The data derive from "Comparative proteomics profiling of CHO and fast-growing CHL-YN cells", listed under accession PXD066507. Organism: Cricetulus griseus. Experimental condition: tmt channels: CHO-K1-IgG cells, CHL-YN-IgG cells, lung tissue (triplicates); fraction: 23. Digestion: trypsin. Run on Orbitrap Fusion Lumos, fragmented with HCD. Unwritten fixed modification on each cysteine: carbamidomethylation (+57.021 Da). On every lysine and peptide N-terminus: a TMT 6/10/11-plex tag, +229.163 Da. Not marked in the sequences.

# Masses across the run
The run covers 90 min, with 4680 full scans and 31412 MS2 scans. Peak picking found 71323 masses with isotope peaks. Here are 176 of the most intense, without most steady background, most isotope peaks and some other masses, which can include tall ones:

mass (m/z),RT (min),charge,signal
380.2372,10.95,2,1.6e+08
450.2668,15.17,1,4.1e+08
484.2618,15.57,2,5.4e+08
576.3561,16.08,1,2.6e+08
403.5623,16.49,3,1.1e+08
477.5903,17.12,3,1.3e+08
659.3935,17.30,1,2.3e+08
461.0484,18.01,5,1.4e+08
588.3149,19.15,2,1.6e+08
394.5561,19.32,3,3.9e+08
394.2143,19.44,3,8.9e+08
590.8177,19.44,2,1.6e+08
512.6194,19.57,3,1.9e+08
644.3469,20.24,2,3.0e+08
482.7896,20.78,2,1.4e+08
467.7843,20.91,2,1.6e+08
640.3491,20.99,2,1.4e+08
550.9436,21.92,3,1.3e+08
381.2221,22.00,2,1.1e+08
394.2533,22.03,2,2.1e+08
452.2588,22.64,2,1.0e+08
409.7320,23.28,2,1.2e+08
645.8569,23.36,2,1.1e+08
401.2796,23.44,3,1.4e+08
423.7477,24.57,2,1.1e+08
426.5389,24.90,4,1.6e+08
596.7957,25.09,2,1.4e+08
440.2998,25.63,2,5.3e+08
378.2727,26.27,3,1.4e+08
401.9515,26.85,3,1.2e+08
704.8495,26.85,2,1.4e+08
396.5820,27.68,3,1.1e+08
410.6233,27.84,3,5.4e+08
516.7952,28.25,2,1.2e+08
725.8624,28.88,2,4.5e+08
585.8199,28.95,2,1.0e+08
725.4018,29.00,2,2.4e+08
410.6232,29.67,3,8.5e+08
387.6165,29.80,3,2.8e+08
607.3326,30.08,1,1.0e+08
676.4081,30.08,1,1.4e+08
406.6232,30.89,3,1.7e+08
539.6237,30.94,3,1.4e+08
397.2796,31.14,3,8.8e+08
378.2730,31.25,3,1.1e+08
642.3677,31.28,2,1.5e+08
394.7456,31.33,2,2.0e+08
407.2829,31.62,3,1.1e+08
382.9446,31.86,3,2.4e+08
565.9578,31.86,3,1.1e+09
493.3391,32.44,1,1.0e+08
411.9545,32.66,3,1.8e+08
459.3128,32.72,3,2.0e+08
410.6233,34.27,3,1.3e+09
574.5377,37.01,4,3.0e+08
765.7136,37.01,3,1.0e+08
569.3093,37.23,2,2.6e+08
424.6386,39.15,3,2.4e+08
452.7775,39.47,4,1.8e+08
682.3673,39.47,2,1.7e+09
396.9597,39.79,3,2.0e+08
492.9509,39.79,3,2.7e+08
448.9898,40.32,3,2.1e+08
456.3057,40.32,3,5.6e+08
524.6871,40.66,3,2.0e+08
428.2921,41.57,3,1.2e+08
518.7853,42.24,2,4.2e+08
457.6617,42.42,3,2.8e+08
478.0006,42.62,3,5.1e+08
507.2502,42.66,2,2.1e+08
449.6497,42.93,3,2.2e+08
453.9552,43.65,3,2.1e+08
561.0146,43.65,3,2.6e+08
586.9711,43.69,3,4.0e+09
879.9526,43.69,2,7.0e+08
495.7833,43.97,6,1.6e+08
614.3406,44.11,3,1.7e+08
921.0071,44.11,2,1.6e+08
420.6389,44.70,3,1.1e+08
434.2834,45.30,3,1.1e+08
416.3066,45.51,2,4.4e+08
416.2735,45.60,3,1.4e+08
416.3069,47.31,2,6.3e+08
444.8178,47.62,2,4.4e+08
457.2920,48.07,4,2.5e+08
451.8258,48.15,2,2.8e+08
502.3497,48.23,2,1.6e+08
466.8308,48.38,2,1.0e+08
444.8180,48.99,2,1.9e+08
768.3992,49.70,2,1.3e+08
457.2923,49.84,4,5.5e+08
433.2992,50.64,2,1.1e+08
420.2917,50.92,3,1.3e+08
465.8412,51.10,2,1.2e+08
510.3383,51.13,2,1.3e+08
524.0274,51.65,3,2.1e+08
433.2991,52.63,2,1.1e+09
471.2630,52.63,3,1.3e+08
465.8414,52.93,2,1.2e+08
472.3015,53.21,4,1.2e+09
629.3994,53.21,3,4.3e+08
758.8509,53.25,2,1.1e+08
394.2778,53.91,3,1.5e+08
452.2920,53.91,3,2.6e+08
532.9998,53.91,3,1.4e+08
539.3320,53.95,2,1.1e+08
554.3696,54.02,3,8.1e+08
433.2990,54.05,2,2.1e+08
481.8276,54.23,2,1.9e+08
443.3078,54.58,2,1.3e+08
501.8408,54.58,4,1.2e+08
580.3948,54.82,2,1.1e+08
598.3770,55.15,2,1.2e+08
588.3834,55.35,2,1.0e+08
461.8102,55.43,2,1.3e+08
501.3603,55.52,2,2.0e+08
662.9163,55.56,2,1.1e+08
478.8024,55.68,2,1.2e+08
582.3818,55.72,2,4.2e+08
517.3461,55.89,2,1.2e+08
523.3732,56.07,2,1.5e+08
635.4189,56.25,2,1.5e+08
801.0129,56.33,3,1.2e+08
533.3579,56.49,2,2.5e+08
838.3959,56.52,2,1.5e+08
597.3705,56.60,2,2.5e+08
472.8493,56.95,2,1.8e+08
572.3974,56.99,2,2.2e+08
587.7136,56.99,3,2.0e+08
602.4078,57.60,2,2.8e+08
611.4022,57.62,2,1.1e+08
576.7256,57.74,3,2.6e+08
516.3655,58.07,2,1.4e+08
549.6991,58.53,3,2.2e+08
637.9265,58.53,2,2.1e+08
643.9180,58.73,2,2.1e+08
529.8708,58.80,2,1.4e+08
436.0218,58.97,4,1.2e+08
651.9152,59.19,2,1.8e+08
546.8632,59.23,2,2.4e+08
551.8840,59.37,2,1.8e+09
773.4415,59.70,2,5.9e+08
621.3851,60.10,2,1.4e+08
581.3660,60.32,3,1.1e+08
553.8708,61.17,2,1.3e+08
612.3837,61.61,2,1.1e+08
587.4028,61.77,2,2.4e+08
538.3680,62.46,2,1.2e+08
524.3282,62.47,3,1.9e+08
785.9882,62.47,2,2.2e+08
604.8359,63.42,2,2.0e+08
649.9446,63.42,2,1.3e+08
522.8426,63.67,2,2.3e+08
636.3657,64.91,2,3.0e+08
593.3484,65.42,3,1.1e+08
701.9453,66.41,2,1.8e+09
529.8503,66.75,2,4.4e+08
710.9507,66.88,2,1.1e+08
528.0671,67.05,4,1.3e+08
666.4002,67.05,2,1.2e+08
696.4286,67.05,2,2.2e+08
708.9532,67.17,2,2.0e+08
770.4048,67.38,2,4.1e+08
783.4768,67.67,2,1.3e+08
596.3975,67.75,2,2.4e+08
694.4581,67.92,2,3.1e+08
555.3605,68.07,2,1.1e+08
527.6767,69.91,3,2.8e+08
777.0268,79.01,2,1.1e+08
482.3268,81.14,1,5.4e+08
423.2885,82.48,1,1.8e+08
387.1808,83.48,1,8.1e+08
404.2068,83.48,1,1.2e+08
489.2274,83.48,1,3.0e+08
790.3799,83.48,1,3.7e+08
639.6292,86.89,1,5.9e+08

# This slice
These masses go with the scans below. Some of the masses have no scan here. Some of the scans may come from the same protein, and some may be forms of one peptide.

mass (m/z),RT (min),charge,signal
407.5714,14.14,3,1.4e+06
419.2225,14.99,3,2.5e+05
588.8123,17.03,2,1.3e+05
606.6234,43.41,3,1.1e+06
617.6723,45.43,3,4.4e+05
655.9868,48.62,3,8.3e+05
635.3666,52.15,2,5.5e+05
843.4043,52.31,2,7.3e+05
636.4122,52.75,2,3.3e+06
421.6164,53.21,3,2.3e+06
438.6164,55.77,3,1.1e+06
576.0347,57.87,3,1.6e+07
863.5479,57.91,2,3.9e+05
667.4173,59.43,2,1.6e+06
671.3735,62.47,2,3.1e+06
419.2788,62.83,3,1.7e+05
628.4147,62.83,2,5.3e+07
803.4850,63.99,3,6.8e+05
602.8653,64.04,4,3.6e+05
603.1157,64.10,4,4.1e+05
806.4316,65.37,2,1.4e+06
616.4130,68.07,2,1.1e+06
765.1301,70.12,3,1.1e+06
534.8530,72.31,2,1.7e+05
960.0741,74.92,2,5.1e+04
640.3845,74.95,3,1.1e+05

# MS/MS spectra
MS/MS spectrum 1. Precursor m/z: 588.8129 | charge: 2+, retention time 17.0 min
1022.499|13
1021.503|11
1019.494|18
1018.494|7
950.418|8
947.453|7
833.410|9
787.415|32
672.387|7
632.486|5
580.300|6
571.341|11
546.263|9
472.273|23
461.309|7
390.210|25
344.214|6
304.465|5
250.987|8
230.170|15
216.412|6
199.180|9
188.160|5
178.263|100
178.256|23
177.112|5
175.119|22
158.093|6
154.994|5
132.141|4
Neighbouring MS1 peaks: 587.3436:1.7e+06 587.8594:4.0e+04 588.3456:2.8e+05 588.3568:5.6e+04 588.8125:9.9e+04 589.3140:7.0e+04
Peptide matches:
- NQVTDTNR [99%]
Explained peaks: 158.093 y1-NH3 | 175.119 y1 | 230.170 whole tag | 344.214 b1 | 390.210 y3 | 472.273 b2 | 571.341 b3 | 580.300 prec-NH3++ | 672.387 b4 | 787.415 b5 | 833.410 y7

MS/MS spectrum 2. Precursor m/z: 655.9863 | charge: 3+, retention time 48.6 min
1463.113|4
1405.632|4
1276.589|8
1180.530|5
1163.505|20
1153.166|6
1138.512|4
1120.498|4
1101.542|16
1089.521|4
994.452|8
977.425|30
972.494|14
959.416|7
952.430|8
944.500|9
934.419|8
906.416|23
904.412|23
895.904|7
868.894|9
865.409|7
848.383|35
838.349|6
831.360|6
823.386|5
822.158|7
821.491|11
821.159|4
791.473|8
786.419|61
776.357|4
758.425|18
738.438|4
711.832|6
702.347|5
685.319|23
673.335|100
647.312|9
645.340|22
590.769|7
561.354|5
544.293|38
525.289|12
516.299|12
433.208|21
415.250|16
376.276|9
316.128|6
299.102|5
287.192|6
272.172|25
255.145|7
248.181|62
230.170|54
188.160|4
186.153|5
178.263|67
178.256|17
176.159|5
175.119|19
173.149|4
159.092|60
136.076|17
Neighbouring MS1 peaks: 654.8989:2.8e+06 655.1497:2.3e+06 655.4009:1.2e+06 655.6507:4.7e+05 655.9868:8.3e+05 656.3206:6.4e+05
Peptide matches:
- GQEELWEYCNRPR [99%]
Explained peaks: 136.076 imm. Y | 159.092 imm. W | 175.119 y1 | 230.170 whole tag | 255.145 y2-NH3 | 272.172 y2 | 287.192 b1 | 316.128 internal-WE | 415.250 b2 | 433.208 y6++ | 516.299 a3 | 525.289 y4-NH3 | 544.293 b3 | 590.769 y8++ | 645.340 a4 | 647.312 y9++ | 673.335 b4 | 685.319 y5-NH3 | 702.347 y5 | 711.832 y10++ | 758.425 a5 | 776.357 y11++ | 786.419 b5 | 848.383 y6-NH3 | 865.409 y6 | 944.500 a6 | 972.494 b6 | 977.425 y7-NH3 | 994.452 y7 | 1101.542 b7 | 1163.505 y8-NH3 | 1180.530 y8 | 1276.589 y9-NH3 | 1405.632 y10-NH3

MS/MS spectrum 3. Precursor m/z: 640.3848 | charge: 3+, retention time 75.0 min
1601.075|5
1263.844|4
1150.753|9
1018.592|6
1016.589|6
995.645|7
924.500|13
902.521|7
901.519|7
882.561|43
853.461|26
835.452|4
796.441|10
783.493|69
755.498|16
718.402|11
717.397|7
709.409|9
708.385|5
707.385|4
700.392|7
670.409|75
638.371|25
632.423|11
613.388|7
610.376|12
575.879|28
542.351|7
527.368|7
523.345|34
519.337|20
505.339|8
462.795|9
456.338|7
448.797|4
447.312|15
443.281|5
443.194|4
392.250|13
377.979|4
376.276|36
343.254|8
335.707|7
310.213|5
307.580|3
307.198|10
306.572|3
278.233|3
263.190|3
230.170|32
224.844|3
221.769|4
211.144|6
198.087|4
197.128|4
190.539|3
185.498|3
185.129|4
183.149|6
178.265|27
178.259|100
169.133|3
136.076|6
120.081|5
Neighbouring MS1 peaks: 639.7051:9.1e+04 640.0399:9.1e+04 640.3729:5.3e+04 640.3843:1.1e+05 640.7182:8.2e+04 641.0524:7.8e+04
Peptide matches:
- VNVAGLVLAGSADFK [99%]
Explained peaks: 120.081 imm. F | 185.129 internal-LA | 230.170 whole tag | 376.276 y1 | 443.281 b2 | 523.345 y2 | 542.351 b3 | 613.388 b4 | 638.371 y3 | 670.409 b5 | 709.409 y4 | 755.498 a6 | 783.493 b6 | 796.441 y5 | 835.452 y6-H2O | 853.461 y6 | 882.561 b7 | 924.500 y7 | 995.645 b8
Probably co-isolated: ALESSIAPIVIFASNR (3+), giving 707.385 y6 | 717.397 b5 | 901.519 b7 | 1016.589 y9

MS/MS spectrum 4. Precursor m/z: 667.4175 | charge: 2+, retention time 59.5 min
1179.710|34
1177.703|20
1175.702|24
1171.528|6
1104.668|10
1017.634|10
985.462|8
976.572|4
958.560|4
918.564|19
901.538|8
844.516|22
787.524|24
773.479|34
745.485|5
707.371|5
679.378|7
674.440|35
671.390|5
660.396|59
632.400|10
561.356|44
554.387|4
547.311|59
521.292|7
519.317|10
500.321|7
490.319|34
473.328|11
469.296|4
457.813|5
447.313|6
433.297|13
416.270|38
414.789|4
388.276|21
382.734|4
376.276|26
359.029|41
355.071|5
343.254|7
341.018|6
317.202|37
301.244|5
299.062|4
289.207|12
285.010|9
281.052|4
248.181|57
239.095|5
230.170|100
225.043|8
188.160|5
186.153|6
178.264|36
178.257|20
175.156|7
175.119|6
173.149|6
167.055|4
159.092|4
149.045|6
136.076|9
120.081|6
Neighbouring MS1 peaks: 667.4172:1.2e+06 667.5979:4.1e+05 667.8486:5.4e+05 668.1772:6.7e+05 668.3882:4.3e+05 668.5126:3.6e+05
Peptide matches:
- SVMLLAGGK [99%]
Explained peaks: 230.170 whole tag | 289.207 a1 | 317.202 b1 | 376.276 y1 | 388.276 a2 | 416.270 b2 | 433.297 y2 | 490.319 y3 | 519.317 a3 | 547.311 b3 | 561.356 y4 | 632.400 a4 | 660.396 b4 | 674.440 y5 | 745.485 a5 | 773.479 b5 | 787.524 y6 | 844.516 b6 | 901.538 b7 | 918.564 y7 | 958.560 b8 | 1017.634 y8

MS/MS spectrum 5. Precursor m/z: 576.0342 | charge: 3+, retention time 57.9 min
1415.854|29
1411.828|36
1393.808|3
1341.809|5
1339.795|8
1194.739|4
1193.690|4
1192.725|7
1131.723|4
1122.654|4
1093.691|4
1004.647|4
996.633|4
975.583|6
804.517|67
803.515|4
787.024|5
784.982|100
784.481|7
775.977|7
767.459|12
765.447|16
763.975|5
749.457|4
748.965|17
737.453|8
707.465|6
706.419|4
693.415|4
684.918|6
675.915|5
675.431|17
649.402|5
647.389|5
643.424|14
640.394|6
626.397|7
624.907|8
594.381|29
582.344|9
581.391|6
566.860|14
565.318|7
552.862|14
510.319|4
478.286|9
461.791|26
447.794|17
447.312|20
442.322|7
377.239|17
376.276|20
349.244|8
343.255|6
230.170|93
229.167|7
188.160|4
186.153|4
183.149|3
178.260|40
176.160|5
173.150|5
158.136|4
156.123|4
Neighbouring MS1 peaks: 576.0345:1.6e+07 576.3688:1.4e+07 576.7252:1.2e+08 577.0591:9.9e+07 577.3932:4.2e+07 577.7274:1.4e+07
Peptide matches:
- FTSKPIFAK [99%]
Explained peaks: 230.170 whole tag | 349.244 a1 | 376.276 y1 | 377.239 b1 | 447.312 y2 | 461.791 b4++ | 478.286 b2 | 510.319 b5++ | 565.318 b3 | 566.860 b6++ | 581.391 y6++ | 594.381 y3 | 624.907 y7++ | 640.394 b7++ | 675.431 y8++ | 675.915 b8++ | 707.465 y4 | 804.517 y5

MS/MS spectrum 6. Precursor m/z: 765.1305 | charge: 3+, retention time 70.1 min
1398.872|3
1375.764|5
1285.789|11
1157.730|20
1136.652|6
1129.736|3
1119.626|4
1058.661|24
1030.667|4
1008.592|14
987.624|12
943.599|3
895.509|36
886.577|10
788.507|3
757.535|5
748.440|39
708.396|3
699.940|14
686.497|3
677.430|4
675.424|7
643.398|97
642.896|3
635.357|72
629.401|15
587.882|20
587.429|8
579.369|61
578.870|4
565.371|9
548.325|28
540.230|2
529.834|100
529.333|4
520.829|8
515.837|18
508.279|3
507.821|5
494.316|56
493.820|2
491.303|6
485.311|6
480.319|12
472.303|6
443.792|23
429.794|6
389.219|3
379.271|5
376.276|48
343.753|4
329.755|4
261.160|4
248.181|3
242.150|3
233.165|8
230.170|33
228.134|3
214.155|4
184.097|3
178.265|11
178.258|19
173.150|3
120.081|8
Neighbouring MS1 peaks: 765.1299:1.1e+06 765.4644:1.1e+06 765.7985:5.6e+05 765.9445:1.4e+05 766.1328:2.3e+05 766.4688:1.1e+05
Peptide matches:
- KVAETAVQLFISGDK [99%]
Explained peaks: 120.081 imm. F | 214.155 internal-QL-CO | 228.134 internal-VQ | 230.170 whole tag | 233.165 internal-LF-CO | 242.150 internal-QL | 261.160 internal-LF | 343.753 b2++ | 376.276 y1 | 379.271 b3++ | 389.219 internal-QLF | 443.792 b4++ | 485.311 b5-H2O++ | 491.303 y2 | 494.316 b5++ | 520.829 b6-H2O++ | 529.834 b6++ | 548.325 y3 | 579.369 b7++ | 587.429 b1 | 635.357 y4 | 643.398 b8++ | 686.497 b2 | 699.940 b9++ | 748.440 y5 | 757.535 b3 | 886.577 b4 | 895.509 y6 | 987.624 b5 | 1008.592 y7 | 1030.667 a6 | 1058.661 b6 | 1119.626 y8-NH3 | 1129.736 a7 | 1136.652 y8 | 1157.730 b7 | 1285.789 b8 | 1398.872 b9

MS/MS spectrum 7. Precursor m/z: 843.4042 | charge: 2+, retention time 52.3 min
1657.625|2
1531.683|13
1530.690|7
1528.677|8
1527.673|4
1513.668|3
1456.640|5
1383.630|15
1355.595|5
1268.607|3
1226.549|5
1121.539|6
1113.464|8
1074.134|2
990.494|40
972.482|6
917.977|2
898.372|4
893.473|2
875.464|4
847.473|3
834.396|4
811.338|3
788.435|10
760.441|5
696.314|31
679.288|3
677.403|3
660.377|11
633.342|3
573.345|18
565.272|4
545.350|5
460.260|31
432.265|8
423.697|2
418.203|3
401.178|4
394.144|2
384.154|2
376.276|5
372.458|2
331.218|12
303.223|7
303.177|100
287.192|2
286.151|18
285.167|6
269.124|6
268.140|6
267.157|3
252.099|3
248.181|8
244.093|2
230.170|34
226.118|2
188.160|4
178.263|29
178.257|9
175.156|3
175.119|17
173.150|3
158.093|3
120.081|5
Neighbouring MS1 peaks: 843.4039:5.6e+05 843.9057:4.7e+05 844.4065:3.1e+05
Peptide matches:
- TELSQSDMFDQR [99%]
Explained peaks: 120.081 imm. F | 158.093 y1-NH3 | 175.119 y1 | 230.170 whole tag | 244.093 internal-DQ | 285.167 y2-H2O | 286.151 y2-NH3 | 303.177 y2 | 303.223 a1 | 331.218 b1 | 394.144 internal-DMF | 401.178 y3-NH3 | 418.203 y3 | 432.265 a2 | 460.260 b2 | 545.350 a3 | 565.272 y4 | 573.345 b3 | 660.377 b4 | 679.288 y5-NH3 | 696.314 y5 | 760.441 a5 | 788.435 b5 | 811.338 y6 | 834.396 prec-H2O++ | 847.473 a6 | 875.464 b6 | 898.372 y7 | 972.482 b7-H2O | 990.494 b7 | 1113.464 y9 | 1121.539 b8 | 1226.549 y10 | 1268.607 b9 | 1355.595 y11 | 1383.630 b10

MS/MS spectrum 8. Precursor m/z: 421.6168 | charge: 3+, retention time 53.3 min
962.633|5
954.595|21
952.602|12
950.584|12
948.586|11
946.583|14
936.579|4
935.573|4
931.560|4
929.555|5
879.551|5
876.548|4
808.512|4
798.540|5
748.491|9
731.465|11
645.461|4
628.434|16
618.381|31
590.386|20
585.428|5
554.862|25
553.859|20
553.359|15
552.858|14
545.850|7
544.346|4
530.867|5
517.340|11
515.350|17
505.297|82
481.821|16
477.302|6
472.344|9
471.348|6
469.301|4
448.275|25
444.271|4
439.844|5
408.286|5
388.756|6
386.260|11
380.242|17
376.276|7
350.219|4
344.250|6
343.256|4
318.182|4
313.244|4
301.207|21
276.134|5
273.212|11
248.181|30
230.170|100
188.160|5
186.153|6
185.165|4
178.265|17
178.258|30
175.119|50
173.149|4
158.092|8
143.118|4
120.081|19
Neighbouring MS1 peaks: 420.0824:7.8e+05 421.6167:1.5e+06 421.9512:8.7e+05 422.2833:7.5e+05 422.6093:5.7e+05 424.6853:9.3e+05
Peptide matches:
- AFGILKR [99%]
Explained peaks: 120.081 imm. F | 158.092 y1-NH3 | 175.119 y1 | 230.170 whole tag | 273.212 a1 | 301.207 b1 | 318.182 internal-FGI | 408.286 y5++ | 448.275 b2 | 477.302 a3 | 481.821 y6++ | 505.297 b3 | 515.350 y2-NH3 | 590.386 a4 | 618.381 b4 | 628.434 y3-NH3 | 645.461 y3 | 731.465 b5 | 798.540 y5-NH3 | 962.633 y6

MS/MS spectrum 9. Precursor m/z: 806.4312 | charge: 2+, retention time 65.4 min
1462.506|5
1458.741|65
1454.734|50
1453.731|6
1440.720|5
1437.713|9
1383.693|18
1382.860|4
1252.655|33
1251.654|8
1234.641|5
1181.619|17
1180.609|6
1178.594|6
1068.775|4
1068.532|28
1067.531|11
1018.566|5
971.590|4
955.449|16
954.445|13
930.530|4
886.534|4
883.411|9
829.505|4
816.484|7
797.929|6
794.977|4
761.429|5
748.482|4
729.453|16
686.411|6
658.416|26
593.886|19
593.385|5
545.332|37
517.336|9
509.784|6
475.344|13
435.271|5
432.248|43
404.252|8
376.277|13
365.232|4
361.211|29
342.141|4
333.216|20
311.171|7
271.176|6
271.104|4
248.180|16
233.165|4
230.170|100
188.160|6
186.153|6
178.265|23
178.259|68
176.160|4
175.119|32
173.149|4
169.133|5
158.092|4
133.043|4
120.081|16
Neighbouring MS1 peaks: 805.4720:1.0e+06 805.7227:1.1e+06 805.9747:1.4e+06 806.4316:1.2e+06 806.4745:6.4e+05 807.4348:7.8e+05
Peptide matches:
- MALLASNSCFIR [99%]
Explained peaks: 120.081 imm. F | 133.043 imm. C(cam) | 158.092 y1-NH3 | 175.119 y1 | 230.170 whole tag | 271.176 y2-NH3 | 333.216 a1 | 361.211 b1 | 404.252 a2 | 432.248 b2 | 435.271 y3 | 517.336 a3 | 545.332 b3 | 658.416 b4 | 729.453 b5 | 816.484 b6 | 883.411 y7 | 930.530 b7 | 954.445 y8 | 1067.531 y9 | 1180.609 y10 | 1251.654 y11

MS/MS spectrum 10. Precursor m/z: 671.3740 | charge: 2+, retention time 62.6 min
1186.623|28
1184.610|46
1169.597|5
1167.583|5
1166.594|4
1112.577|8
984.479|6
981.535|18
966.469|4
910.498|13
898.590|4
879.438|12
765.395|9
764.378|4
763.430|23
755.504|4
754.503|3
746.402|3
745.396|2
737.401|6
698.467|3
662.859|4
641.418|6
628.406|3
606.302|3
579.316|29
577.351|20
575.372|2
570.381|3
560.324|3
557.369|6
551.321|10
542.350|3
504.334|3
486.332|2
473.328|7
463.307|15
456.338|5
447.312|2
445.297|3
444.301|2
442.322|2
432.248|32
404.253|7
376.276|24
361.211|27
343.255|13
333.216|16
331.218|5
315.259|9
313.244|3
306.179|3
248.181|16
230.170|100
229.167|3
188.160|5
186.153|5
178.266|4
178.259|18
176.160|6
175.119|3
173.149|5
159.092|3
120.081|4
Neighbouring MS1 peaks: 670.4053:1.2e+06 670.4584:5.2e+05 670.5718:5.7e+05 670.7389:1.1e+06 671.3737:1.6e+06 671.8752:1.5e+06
Peptide matches:
- MAFWNSK [99%]
Explained peaks: 120.081 imm. F | 159.092 imm. W | 230.170 whole tag | 333.216 a1 | 361.211 b1 | 376.276 y1 | 404.253 a2 | 432.248 b2 | 445.297 y2-H2O | 463.307 y2 | 551.321 a3 | 560.324 y3-NH3 | 577.351 y3 | 579.316 b3 | 662.859 prec-NH3++ | 737.401 a4 | 746.402 y4-NH3 | 763.430 y4 | 765.395 b4 | 879.438 b5 | 910.498 y5 | 966.469 b6 | 981.535 y6

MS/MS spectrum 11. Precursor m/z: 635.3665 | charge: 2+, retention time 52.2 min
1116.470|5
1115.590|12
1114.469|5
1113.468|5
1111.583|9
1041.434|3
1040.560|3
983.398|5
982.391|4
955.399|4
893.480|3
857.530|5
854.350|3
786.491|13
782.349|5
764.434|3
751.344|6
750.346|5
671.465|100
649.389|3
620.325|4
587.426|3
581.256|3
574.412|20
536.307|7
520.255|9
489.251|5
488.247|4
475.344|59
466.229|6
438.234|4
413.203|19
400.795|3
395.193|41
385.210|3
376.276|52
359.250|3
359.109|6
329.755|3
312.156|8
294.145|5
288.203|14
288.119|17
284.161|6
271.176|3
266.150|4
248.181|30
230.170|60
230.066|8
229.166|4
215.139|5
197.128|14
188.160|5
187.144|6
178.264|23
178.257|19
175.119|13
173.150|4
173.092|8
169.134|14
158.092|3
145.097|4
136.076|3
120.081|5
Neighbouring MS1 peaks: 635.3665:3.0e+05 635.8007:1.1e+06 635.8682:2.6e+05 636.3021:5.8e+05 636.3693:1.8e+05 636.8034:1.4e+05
Peptide matches: none found

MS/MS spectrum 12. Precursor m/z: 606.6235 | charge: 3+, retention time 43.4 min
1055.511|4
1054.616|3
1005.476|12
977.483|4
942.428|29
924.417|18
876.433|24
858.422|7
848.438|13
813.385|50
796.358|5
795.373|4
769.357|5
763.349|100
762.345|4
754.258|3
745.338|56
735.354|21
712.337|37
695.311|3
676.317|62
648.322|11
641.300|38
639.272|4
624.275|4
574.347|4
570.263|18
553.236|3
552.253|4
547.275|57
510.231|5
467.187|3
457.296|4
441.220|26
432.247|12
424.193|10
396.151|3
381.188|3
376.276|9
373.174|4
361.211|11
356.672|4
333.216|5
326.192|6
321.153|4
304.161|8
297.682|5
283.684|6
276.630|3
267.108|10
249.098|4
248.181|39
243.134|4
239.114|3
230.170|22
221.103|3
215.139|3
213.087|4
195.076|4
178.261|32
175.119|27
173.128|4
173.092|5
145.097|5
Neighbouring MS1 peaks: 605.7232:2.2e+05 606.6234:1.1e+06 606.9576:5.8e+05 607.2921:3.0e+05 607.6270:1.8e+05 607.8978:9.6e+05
Peptide matches:
- MADESLETAAEHER [99%]
Explained peaks: 145.097 internal-TA-CO | 173.092 internal-TA | 175.119 y1 | 215.139 internal-LE-CO | 230.170 whole tag | 239.114 internal-EH-CO | 243.134 internal-LE | 249.098 internal-EH-H2O | 267.108 internal-EH | 276.630 y4-H2O++ | 304.161 y2 | 321.153 y5++ | 333.216 a1 | 356.672 y6++ | 361.211 b1 | 373.174 internal-ETAA | 396.151 internal-EHE | 424.193 y3-NH3 | 432.247 b2 | 441.220 y3 | 467.187 internal-AEHE | 547.275 b3 | 552.253 y4-H2O | 553.236 y4-NH3 | 570.263 y4 | 624.275 y5-NH3 | 641.300 y5 | 648.322 a4 | 676.317 b4 | 695.311 y6-NH3 | 712.337 y6 | 735.354 a5 | 745.338 b5-H2O | 763.349 b5 | 795.373 y7-H2O | 796.358 y7-NH3 | 813.385 y7 | 848.438 a6 | 858.422 b6-H2O | 876.433 b6 | 924.417 y8-H2O | 942.428 y8 | 977.483 a7 | 1005.476 b7 | 1055.511 y9

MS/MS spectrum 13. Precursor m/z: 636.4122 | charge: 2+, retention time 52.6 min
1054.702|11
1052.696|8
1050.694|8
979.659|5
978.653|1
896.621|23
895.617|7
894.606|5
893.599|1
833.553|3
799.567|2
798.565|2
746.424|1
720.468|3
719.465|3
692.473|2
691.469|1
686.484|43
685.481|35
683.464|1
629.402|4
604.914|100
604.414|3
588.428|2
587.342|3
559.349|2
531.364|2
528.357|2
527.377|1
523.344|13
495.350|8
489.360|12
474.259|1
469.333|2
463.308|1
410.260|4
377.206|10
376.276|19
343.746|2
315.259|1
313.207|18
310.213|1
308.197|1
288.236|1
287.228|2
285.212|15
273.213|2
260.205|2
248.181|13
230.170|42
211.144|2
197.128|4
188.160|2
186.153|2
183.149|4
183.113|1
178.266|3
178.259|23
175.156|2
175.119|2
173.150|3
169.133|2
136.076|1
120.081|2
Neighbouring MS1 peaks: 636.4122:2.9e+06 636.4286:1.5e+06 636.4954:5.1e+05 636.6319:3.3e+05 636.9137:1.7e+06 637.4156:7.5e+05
Peptide matches:
- M(+15.99)PIPVIK [99%]
Explained peaks: 230.170 whole tag | 376.276 y1 | 377.206 b1 | 410.260 b2-CH4SO | 474.259 b2 | 489.360 y2 | 523.344 b3-CH4SO | 559.349 a3 | 587.342 b3 | 588.428 y3 | 604.414 prec-CH4SO++ | 685.481 y4 | 719.465 b5-CH4SO | 798.565 y5 | 895.617 y6

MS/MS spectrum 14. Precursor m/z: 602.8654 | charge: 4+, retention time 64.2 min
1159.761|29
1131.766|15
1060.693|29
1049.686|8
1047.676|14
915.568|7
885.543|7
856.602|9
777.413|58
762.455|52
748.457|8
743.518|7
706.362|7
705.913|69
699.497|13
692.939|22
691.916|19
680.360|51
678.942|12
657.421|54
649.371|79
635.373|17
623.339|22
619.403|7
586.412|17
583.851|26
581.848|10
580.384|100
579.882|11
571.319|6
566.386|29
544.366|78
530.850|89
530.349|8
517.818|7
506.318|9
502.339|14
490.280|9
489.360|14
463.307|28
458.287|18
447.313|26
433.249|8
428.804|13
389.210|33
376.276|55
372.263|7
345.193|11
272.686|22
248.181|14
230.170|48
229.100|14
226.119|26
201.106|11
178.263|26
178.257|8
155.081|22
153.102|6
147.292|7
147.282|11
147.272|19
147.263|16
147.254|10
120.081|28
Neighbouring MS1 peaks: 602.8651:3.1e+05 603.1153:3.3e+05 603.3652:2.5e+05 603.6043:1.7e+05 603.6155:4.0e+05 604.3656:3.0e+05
Peptide matches:
- GSSPKPPGMILPMIPAK [99%]
Explained peaks: 230.170 whole tag | 272.686 y3++ | 376.276 y1 | 447.313 y2 | 458.287 b5++ | 544.366 y3 | 583.851 b8++ | 649.371 b9++ | 705.913 b10++ | 762.455 b11++ | 885.543 y6 | 915.568 b5
Probably co-isolated: KGVLFGVPGAFTPGCSK (4+), giving 463.307 y2 | 623.339 y3 | 680.360 y4 | 743.518 b3 | 777.413 y5 | 856.602 b4 | 1060.693 b6 | 1159.761 b7

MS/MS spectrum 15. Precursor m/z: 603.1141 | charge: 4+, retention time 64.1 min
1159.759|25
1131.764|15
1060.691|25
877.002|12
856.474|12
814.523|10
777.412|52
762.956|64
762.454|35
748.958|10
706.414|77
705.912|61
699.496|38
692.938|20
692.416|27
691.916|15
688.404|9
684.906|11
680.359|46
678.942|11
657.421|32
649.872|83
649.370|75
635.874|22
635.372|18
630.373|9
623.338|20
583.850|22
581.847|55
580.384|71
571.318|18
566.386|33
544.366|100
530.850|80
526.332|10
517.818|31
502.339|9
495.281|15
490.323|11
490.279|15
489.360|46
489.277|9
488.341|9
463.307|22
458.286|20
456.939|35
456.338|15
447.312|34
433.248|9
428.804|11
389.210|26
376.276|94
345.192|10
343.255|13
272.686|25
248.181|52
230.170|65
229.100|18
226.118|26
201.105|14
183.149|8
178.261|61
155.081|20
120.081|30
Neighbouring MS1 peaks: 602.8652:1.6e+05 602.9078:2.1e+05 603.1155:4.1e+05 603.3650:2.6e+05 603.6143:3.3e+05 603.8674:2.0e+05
Peptide matches:
- GSSPKPPGMILPMIPAK at M+1 [99%]
Explained peaks: 230.170 whole tag | 272.686 y3++ | 376.276 y1 | 447.312 y2 | 458.286 b5++ | 544.366 y3 | 583.850 b8++ | 649.370 b9++ | 649.872 b9++ isotope | 705.912 b10++ | 706.414 b10++ isotope | 762.454 b11++ | 762.956 b11++ isotope

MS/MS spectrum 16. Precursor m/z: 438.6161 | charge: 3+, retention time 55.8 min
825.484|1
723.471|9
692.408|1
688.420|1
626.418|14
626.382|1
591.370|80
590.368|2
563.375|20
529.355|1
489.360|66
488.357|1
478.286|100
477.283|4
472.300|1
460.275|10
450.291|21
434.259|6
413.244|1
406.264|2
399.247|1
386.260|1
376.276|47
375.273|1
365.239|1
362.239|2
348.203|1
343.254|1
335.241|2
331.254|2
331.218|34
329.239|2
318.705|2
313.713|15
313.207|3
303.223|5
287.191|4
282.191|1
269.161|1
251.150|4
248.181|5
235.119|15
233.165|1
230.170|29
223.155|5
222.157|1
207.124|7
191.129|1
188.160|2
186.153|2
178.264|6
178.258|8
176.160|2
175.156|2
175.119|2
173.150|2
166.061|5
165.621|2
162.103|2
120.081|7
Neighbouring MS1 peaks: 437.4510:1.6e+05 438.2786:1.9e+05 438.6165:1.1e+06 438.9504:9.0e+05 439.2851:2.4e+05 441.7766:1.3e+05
Peptide matches:
- TFIPHLK [99%]
Explained peaks: 120.081 imm. F | 207.124 internal-PH-CO | 223.155 internal-HL-CO | 230.170 whole tag | 235.119 internal-PH | 251.150 internal-HL | 303.223 a1 | 313.713 y3++ | 331.218 b1 | 348.203 internal-IPH | 362.239 y4++ | 376.276 y1 | 413.244 b5++ | 450.291 a2 | 460.275 b2-H2O | 478.286 b2 | 489.360 y2 | 563.375 a3 | 591.370 b3 | 626.418 y3 | 688.420 b4 | 723.471 y4 | 825.484 b5

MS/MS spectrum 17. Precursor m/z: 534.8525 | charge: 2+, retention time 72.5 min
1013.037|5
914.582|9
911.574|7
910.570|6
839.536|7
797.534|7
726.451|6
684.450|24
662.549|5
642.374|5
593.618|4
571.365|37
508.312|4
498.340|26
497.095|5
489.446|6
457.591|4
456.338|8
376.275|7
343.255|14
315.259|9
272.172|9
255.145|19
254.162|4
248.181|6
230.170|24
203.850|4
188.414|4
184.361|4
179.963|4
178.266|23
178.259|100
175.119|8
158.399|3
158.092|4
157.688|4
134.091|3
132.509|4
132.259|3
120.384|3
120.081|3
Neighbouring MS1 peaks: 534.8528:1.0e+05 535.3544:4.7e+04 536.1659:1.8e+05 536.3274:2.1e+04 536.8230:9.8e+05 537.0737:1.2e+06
Peptide matches:
- LLDLIPR [70%]
- ILDLLPR [15%]
- ILDILPR [15%]
I/L variants: identical fragment masses.
Explained peaks, assuming the first: 158.092 y1-NH3 | 175.119 y1 | 230.170 whole tag | 254.162 y2-H2O | 255.145 y2-NH3 | 272.172 y2 | 315.259 a1 | 343.255 b1 | 456.338 b2 | 498.340 y4 | 571.365 b3 | 684.450 b4 | 726.451 y6 | 797.534 b5

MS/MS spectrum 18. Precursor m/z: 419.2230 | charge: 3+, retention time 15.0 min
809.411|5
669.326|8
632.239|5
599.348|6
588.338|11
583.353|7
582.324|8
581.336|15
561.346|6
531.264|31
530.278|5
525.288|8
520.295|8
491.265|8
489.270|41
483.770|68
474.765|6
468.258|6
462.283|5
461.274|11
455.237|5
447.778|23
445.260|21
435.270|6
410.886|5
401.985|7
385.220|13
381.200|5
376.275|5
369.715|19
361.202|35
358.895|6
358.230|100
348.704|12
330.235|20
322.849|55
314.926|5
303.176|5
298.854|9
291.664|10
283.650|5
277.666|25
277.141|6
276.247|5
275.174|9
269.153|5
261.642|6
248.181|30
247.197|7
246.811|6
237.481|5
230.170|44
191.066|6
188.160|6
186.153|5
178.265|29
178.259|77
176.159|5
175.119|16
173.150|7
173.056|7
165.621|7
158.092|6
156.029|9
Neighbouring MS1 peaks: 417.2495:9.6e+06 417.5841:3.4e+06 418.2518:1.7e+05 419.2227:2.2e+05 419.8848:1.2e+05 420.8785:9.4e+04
Peptide matches:
- QMVHGGNQR [70%]
Explained peaks: 158.092 y1-NH3 | 175.119 y1 | 230.170 whole tag | 303.176 y2 | 330.235 a1 | 358.230 b1 | 461.274 a2 | 489.270 b2 | 531.264 y5 | 588.338 b3

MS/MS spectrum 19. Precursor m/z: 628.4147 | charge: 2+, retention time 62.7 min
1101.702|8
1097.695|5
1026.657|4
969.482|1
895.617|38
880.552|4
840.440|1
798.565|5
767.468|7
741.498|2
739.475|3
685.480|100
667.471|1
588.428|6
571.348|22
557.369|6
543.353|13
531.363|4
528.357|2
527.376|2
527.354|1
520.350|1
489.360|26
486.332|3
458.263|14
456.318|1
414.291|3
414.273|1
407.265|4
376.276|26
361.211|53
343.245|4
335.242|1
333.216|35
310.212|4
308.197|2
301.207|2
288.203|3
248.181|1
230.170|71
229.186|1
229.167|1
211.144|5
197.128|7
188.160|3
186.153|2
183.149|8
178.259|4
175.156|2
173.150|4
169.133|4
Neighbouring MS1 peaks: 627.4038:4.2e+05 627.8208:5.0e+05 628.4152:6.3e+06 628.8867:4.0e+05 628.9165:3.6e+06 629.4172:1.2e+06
Compared with scan 13, the neutral mass is about 15.99 Da lighter. The peaks in common include scan 13's y1, y2, y3, y4, y5 and y6. Shifted by that mass: that scan's b1 to 361.211, b2 to 458.263, b3 to 571.348.
Peptide matches:
- MPIPVIK [99%]
Explained peaks: 169.133 internal-PV-CO | 183.149 internal-PI-CO | 197.128 internal-PV | 211.144 internal-PI | 230.170 whole tag | 308.197 internal-PIP | 310.212 internal-IPV | 333.216 a1 | 343.245 y4++ | 361.211 b1 | 376.276 y1 | 407.265 internal-PIPV | 458.263 b2 | 489.360 y2 | 520.350 internal-PIPVI | 543.353 a3 | 571.348 b3 | 588.428 y3 | 667.471 y4-H2O | 685.480 y4 | 739.475 a5 | 767.468 b5 | 798.565 y5 | 880.552 b6 | 895.617 y6

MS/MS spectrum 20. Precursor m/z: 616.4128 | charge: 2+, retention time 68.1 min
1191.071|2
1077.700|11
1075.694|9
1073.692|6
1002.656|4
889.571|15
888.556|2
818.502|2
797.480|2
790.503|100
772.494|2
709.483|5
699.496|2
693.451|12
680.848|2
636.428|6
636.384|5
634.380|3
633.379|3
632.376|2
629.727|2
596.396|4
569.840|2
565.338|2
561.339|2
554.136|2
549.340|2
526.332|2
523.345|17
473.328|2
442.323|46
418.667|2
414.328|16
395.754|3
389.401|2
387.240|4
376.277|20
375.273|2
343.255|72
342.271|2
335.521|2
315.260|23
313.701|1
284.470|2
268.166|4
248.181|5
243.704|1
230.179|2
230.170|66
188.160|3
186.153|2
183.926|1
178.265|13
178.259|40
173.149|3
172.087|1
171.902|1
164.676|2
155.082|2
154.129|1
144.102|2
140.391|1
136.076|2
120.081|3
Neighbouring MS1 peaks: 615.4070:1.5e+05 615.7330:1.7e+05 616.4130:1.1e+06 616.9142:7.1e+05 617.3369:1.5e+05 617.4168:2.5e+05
Peptide matches:
- LVPGLFK [99%]
Explained peaks: 120.081 imm. F | 155.082 internal-PG | 230.170 whole tag | 268.166 internal-PGL | 315.260 a1 | 343.255 b1 | 376.277 y1 | 387.240 y5-NH3++ | 395.754 y5++ | 414.328 a2 | 442.323 b2 | 523.345 y2 | 596.396 b4 | 636.428 y3 | 693.451 y4 | 709.483 b5 | 790.503 y5 | 889.571 y6

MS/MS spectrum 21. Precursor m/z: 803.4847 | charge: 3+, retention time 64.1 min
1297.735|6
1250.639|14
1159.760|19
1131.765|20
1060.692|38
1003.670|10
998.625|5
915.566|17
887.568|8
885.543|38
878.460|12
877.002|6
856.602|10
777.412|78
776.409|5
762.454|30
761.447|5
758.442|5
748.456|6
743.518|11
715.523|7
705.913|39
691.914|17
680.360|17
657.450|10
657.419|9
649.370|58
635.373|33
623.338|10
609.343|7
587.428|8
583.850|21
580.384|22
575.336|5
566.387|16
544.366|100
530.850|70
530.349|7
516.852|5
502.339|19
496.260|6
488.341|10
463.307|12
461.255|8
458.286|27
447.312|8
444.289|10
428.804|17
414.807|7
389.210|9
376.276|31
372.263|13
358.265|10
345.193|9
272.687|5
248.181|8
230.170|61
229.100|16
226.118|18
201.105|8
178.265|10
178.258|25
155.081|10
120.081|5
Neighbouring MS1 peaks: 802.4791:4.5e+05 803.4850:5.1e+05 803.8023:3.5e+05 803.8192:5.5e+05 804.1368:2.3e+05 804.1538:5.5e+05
Same neutral mass as scan 14, in a different charge state and at about the same time. The peaks in common include that scan's b9++, b10++, b11++, y1, y2, y3, y3++ and y6.
Peptide matches:
- GSSPKPPGMILPMIPAK [99%]
Explained peaks: 230.170 whole tag | 272.687 y3++ | 358.265 y1-H2O | 376.276 y1 | 447.312 y2 | 458.286 b5++ | 461.255 b3 | 496.260 internal-PPGMI | 544.366 y3 | 575.336 b8-NH3++ | 583.850 b8++ | 609.343 internal-PPGMIL | 649.370 b9++ | 657.450 y4 | 705.913 b10++ | 762.454 b11++ | 885.543 y6 | 887.568 a5 | 915.566 b5 | 998.625 y7 | 1297.735 b9
Probably co-isolated: KGVLFGVPGAFTPGCSK (3+), giving 463.307 y2 | 623.338 y3 | 680.360 y4 | 743.518 b3 | 777.412 y5 | 856.602 b4 | 878.460 y6 | 1003.670 b5 | 1060.692 b6 | 1159.760 b7 | 1250.639 y10

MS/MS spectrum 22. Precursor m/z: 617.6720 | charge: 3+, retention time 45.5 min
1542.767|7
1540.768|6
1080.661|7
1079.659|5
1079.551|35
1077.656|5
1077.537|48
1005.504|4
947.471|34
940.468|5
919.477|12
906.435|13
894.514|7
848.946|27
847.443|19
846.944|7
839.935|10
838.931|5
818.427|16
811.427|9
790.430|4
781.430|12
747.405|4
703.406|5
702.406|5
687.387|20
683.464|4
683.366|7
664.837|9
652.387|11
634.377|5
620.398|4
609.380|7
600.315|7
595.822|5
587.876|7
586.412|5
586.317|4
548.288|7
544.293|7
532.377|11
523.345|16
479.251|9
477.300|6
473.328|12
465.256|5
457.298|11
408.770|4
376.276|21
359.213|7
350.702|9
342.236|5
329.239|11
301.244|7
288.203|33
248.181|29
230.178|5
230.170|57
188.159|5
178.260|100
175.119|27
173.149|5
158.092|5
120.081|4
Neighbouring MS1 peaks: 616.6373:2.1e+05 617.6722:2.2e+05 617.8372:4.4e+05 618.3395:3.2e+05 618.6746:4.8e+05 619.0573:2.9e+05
Peptide matches:
- EGQRQELEEFK [99%]
Explained peaks: 120.081 imm. F | 230.170 whole tag | 350.702 b4++ | 359.213 b1 | 376.276 y1 | 479.251 b6++ | 523.345 y2 | 544.293 b3 | 600.315 b8++ | 634.377 y3-H2O | 652.387 y3 | 664.837 b9++ | 683.366 b4-NH3 | 781.430 y4 | 811.427 b5-NH3 | 894.514 y5 | 940.468 b6-NH3
Probably co-isolated: VQTEMELR (2+), giving 175.119 y1 | 288.203 y2 | 457.298 b2 | 548.288 y4 | 687.387 b4 | 818.427 b5 | 906.435 y7 | 947.471 b6

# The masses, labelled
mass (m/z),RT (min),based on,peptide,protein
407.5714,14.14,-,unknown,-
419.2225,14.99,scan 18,QMVHGGNQR (uncertain),"Syne1, if the peptide is right"
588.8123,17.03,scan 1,NQVTDTNR,Exocyst complex component (A0A061HWN1)
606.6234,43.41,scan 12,MADESLETAAEHER,Exocyst complex component (A0A061HWN1)
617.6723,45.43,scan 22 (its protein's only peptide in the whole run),EGQRQELEEFK,PET100 homolog (G3HWW7) (rests on one peptide)
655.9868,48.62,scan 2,GQEELWEYCNRPR,Ndor1
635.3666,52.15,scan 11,unknown,-
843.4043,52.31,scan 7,TELSQSDMFDQR,Etf1
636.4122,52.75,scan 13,M(+15.99)PIPVIK,"Fumarate hydratase, mitochondrial (G3H6M5)"
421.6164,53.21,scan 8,AFGILKR,"Fumarate hydratase, mitochondrial (G3H6M5)"
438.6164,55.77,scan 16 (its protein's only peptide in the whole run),TFIPHLK,Tfb2m (rests on one peptide)
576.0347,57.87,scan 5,FTSKPIFAK,Glutathione S-transferase (A0A3L7ICJ5)
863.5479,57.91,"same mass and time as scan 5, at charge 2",FTSKPIFAK,Glutathione S-transferase (A0A3L7ICJ5)
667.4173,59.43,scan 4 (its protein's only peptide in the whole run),SVMLLAGGK,Tmem223 (rests on one peptide)
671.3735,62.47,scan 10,MAFWNSK,Glutathione S-transferase (A0A3L7ICJ5)
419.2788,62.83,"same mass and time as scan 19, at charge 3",MPIPVIK,"Fumarate hydratase, mitochondrial (G3H6M5)"
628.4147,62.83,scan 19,MPIPVIK,"Fumarate hydratase, mitochondrial (G3H6M5)"
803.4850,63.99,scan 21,GSSPKPPGMILPMIPAK,Sh3pxd2b
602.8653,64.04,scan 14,GSSPKPPGMILPMIPAK,Sh3pxd2b
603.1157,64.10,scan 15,GSSPKPPGMILPMIPAK at M+1,Sh3pxd2b
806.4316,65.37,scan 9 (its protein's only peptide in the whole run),MALLASNSCFIR,Frg1 (rests on one peptide)
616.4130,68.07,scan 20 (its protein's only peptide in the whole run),LVPGLFK,Polycomb group RING finger protein 2 (G3H5V9) (rests on one peptide)
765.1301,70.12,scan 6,KVAETAVQLFISGDK,Etf1
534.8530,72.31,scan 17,LLDLIPR (I or L uncertain),Ndor1
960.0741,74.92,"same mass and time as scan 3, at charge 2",VNVAGLVLAGSADFK,Etf1
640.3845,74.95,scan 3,VNVAGLVLAGSADFK,Etf1

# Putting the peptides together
- Scans 1 and 12: 2 peptides of Exocyst complex component (H671_8g19572, A0A061HWN1). These scans cover residues 6-19 and 159-166 of its 804 residues.
- Scans 2 and 17: 2 peptides of NADPH-dependent diflavin oxidoreductase 1 (Ndor1, G3IG41). These scans cover residues 338-350 and 372-378 of its 597 residues.
- Scans 3, 6 and 7: 3 peptides of Eukaryotic peptide chain release factor subunit 1 (Etf1, A0A9J7FC62). These scans cover residues 204-245 of its 437 residues.
- Scans 5 and 10: 2 peptides of Glutathione S-transferase (LOC100767530, A0A3L7ICJ5). These scans cover residues 203-218 of its 218 residues.
- Scans 8, 13 and 19: 2 peptides of Fumarate hydratase, mitochondrial (Fh, G3H6M5). These scans cover residues 85-98 of its 507 residues.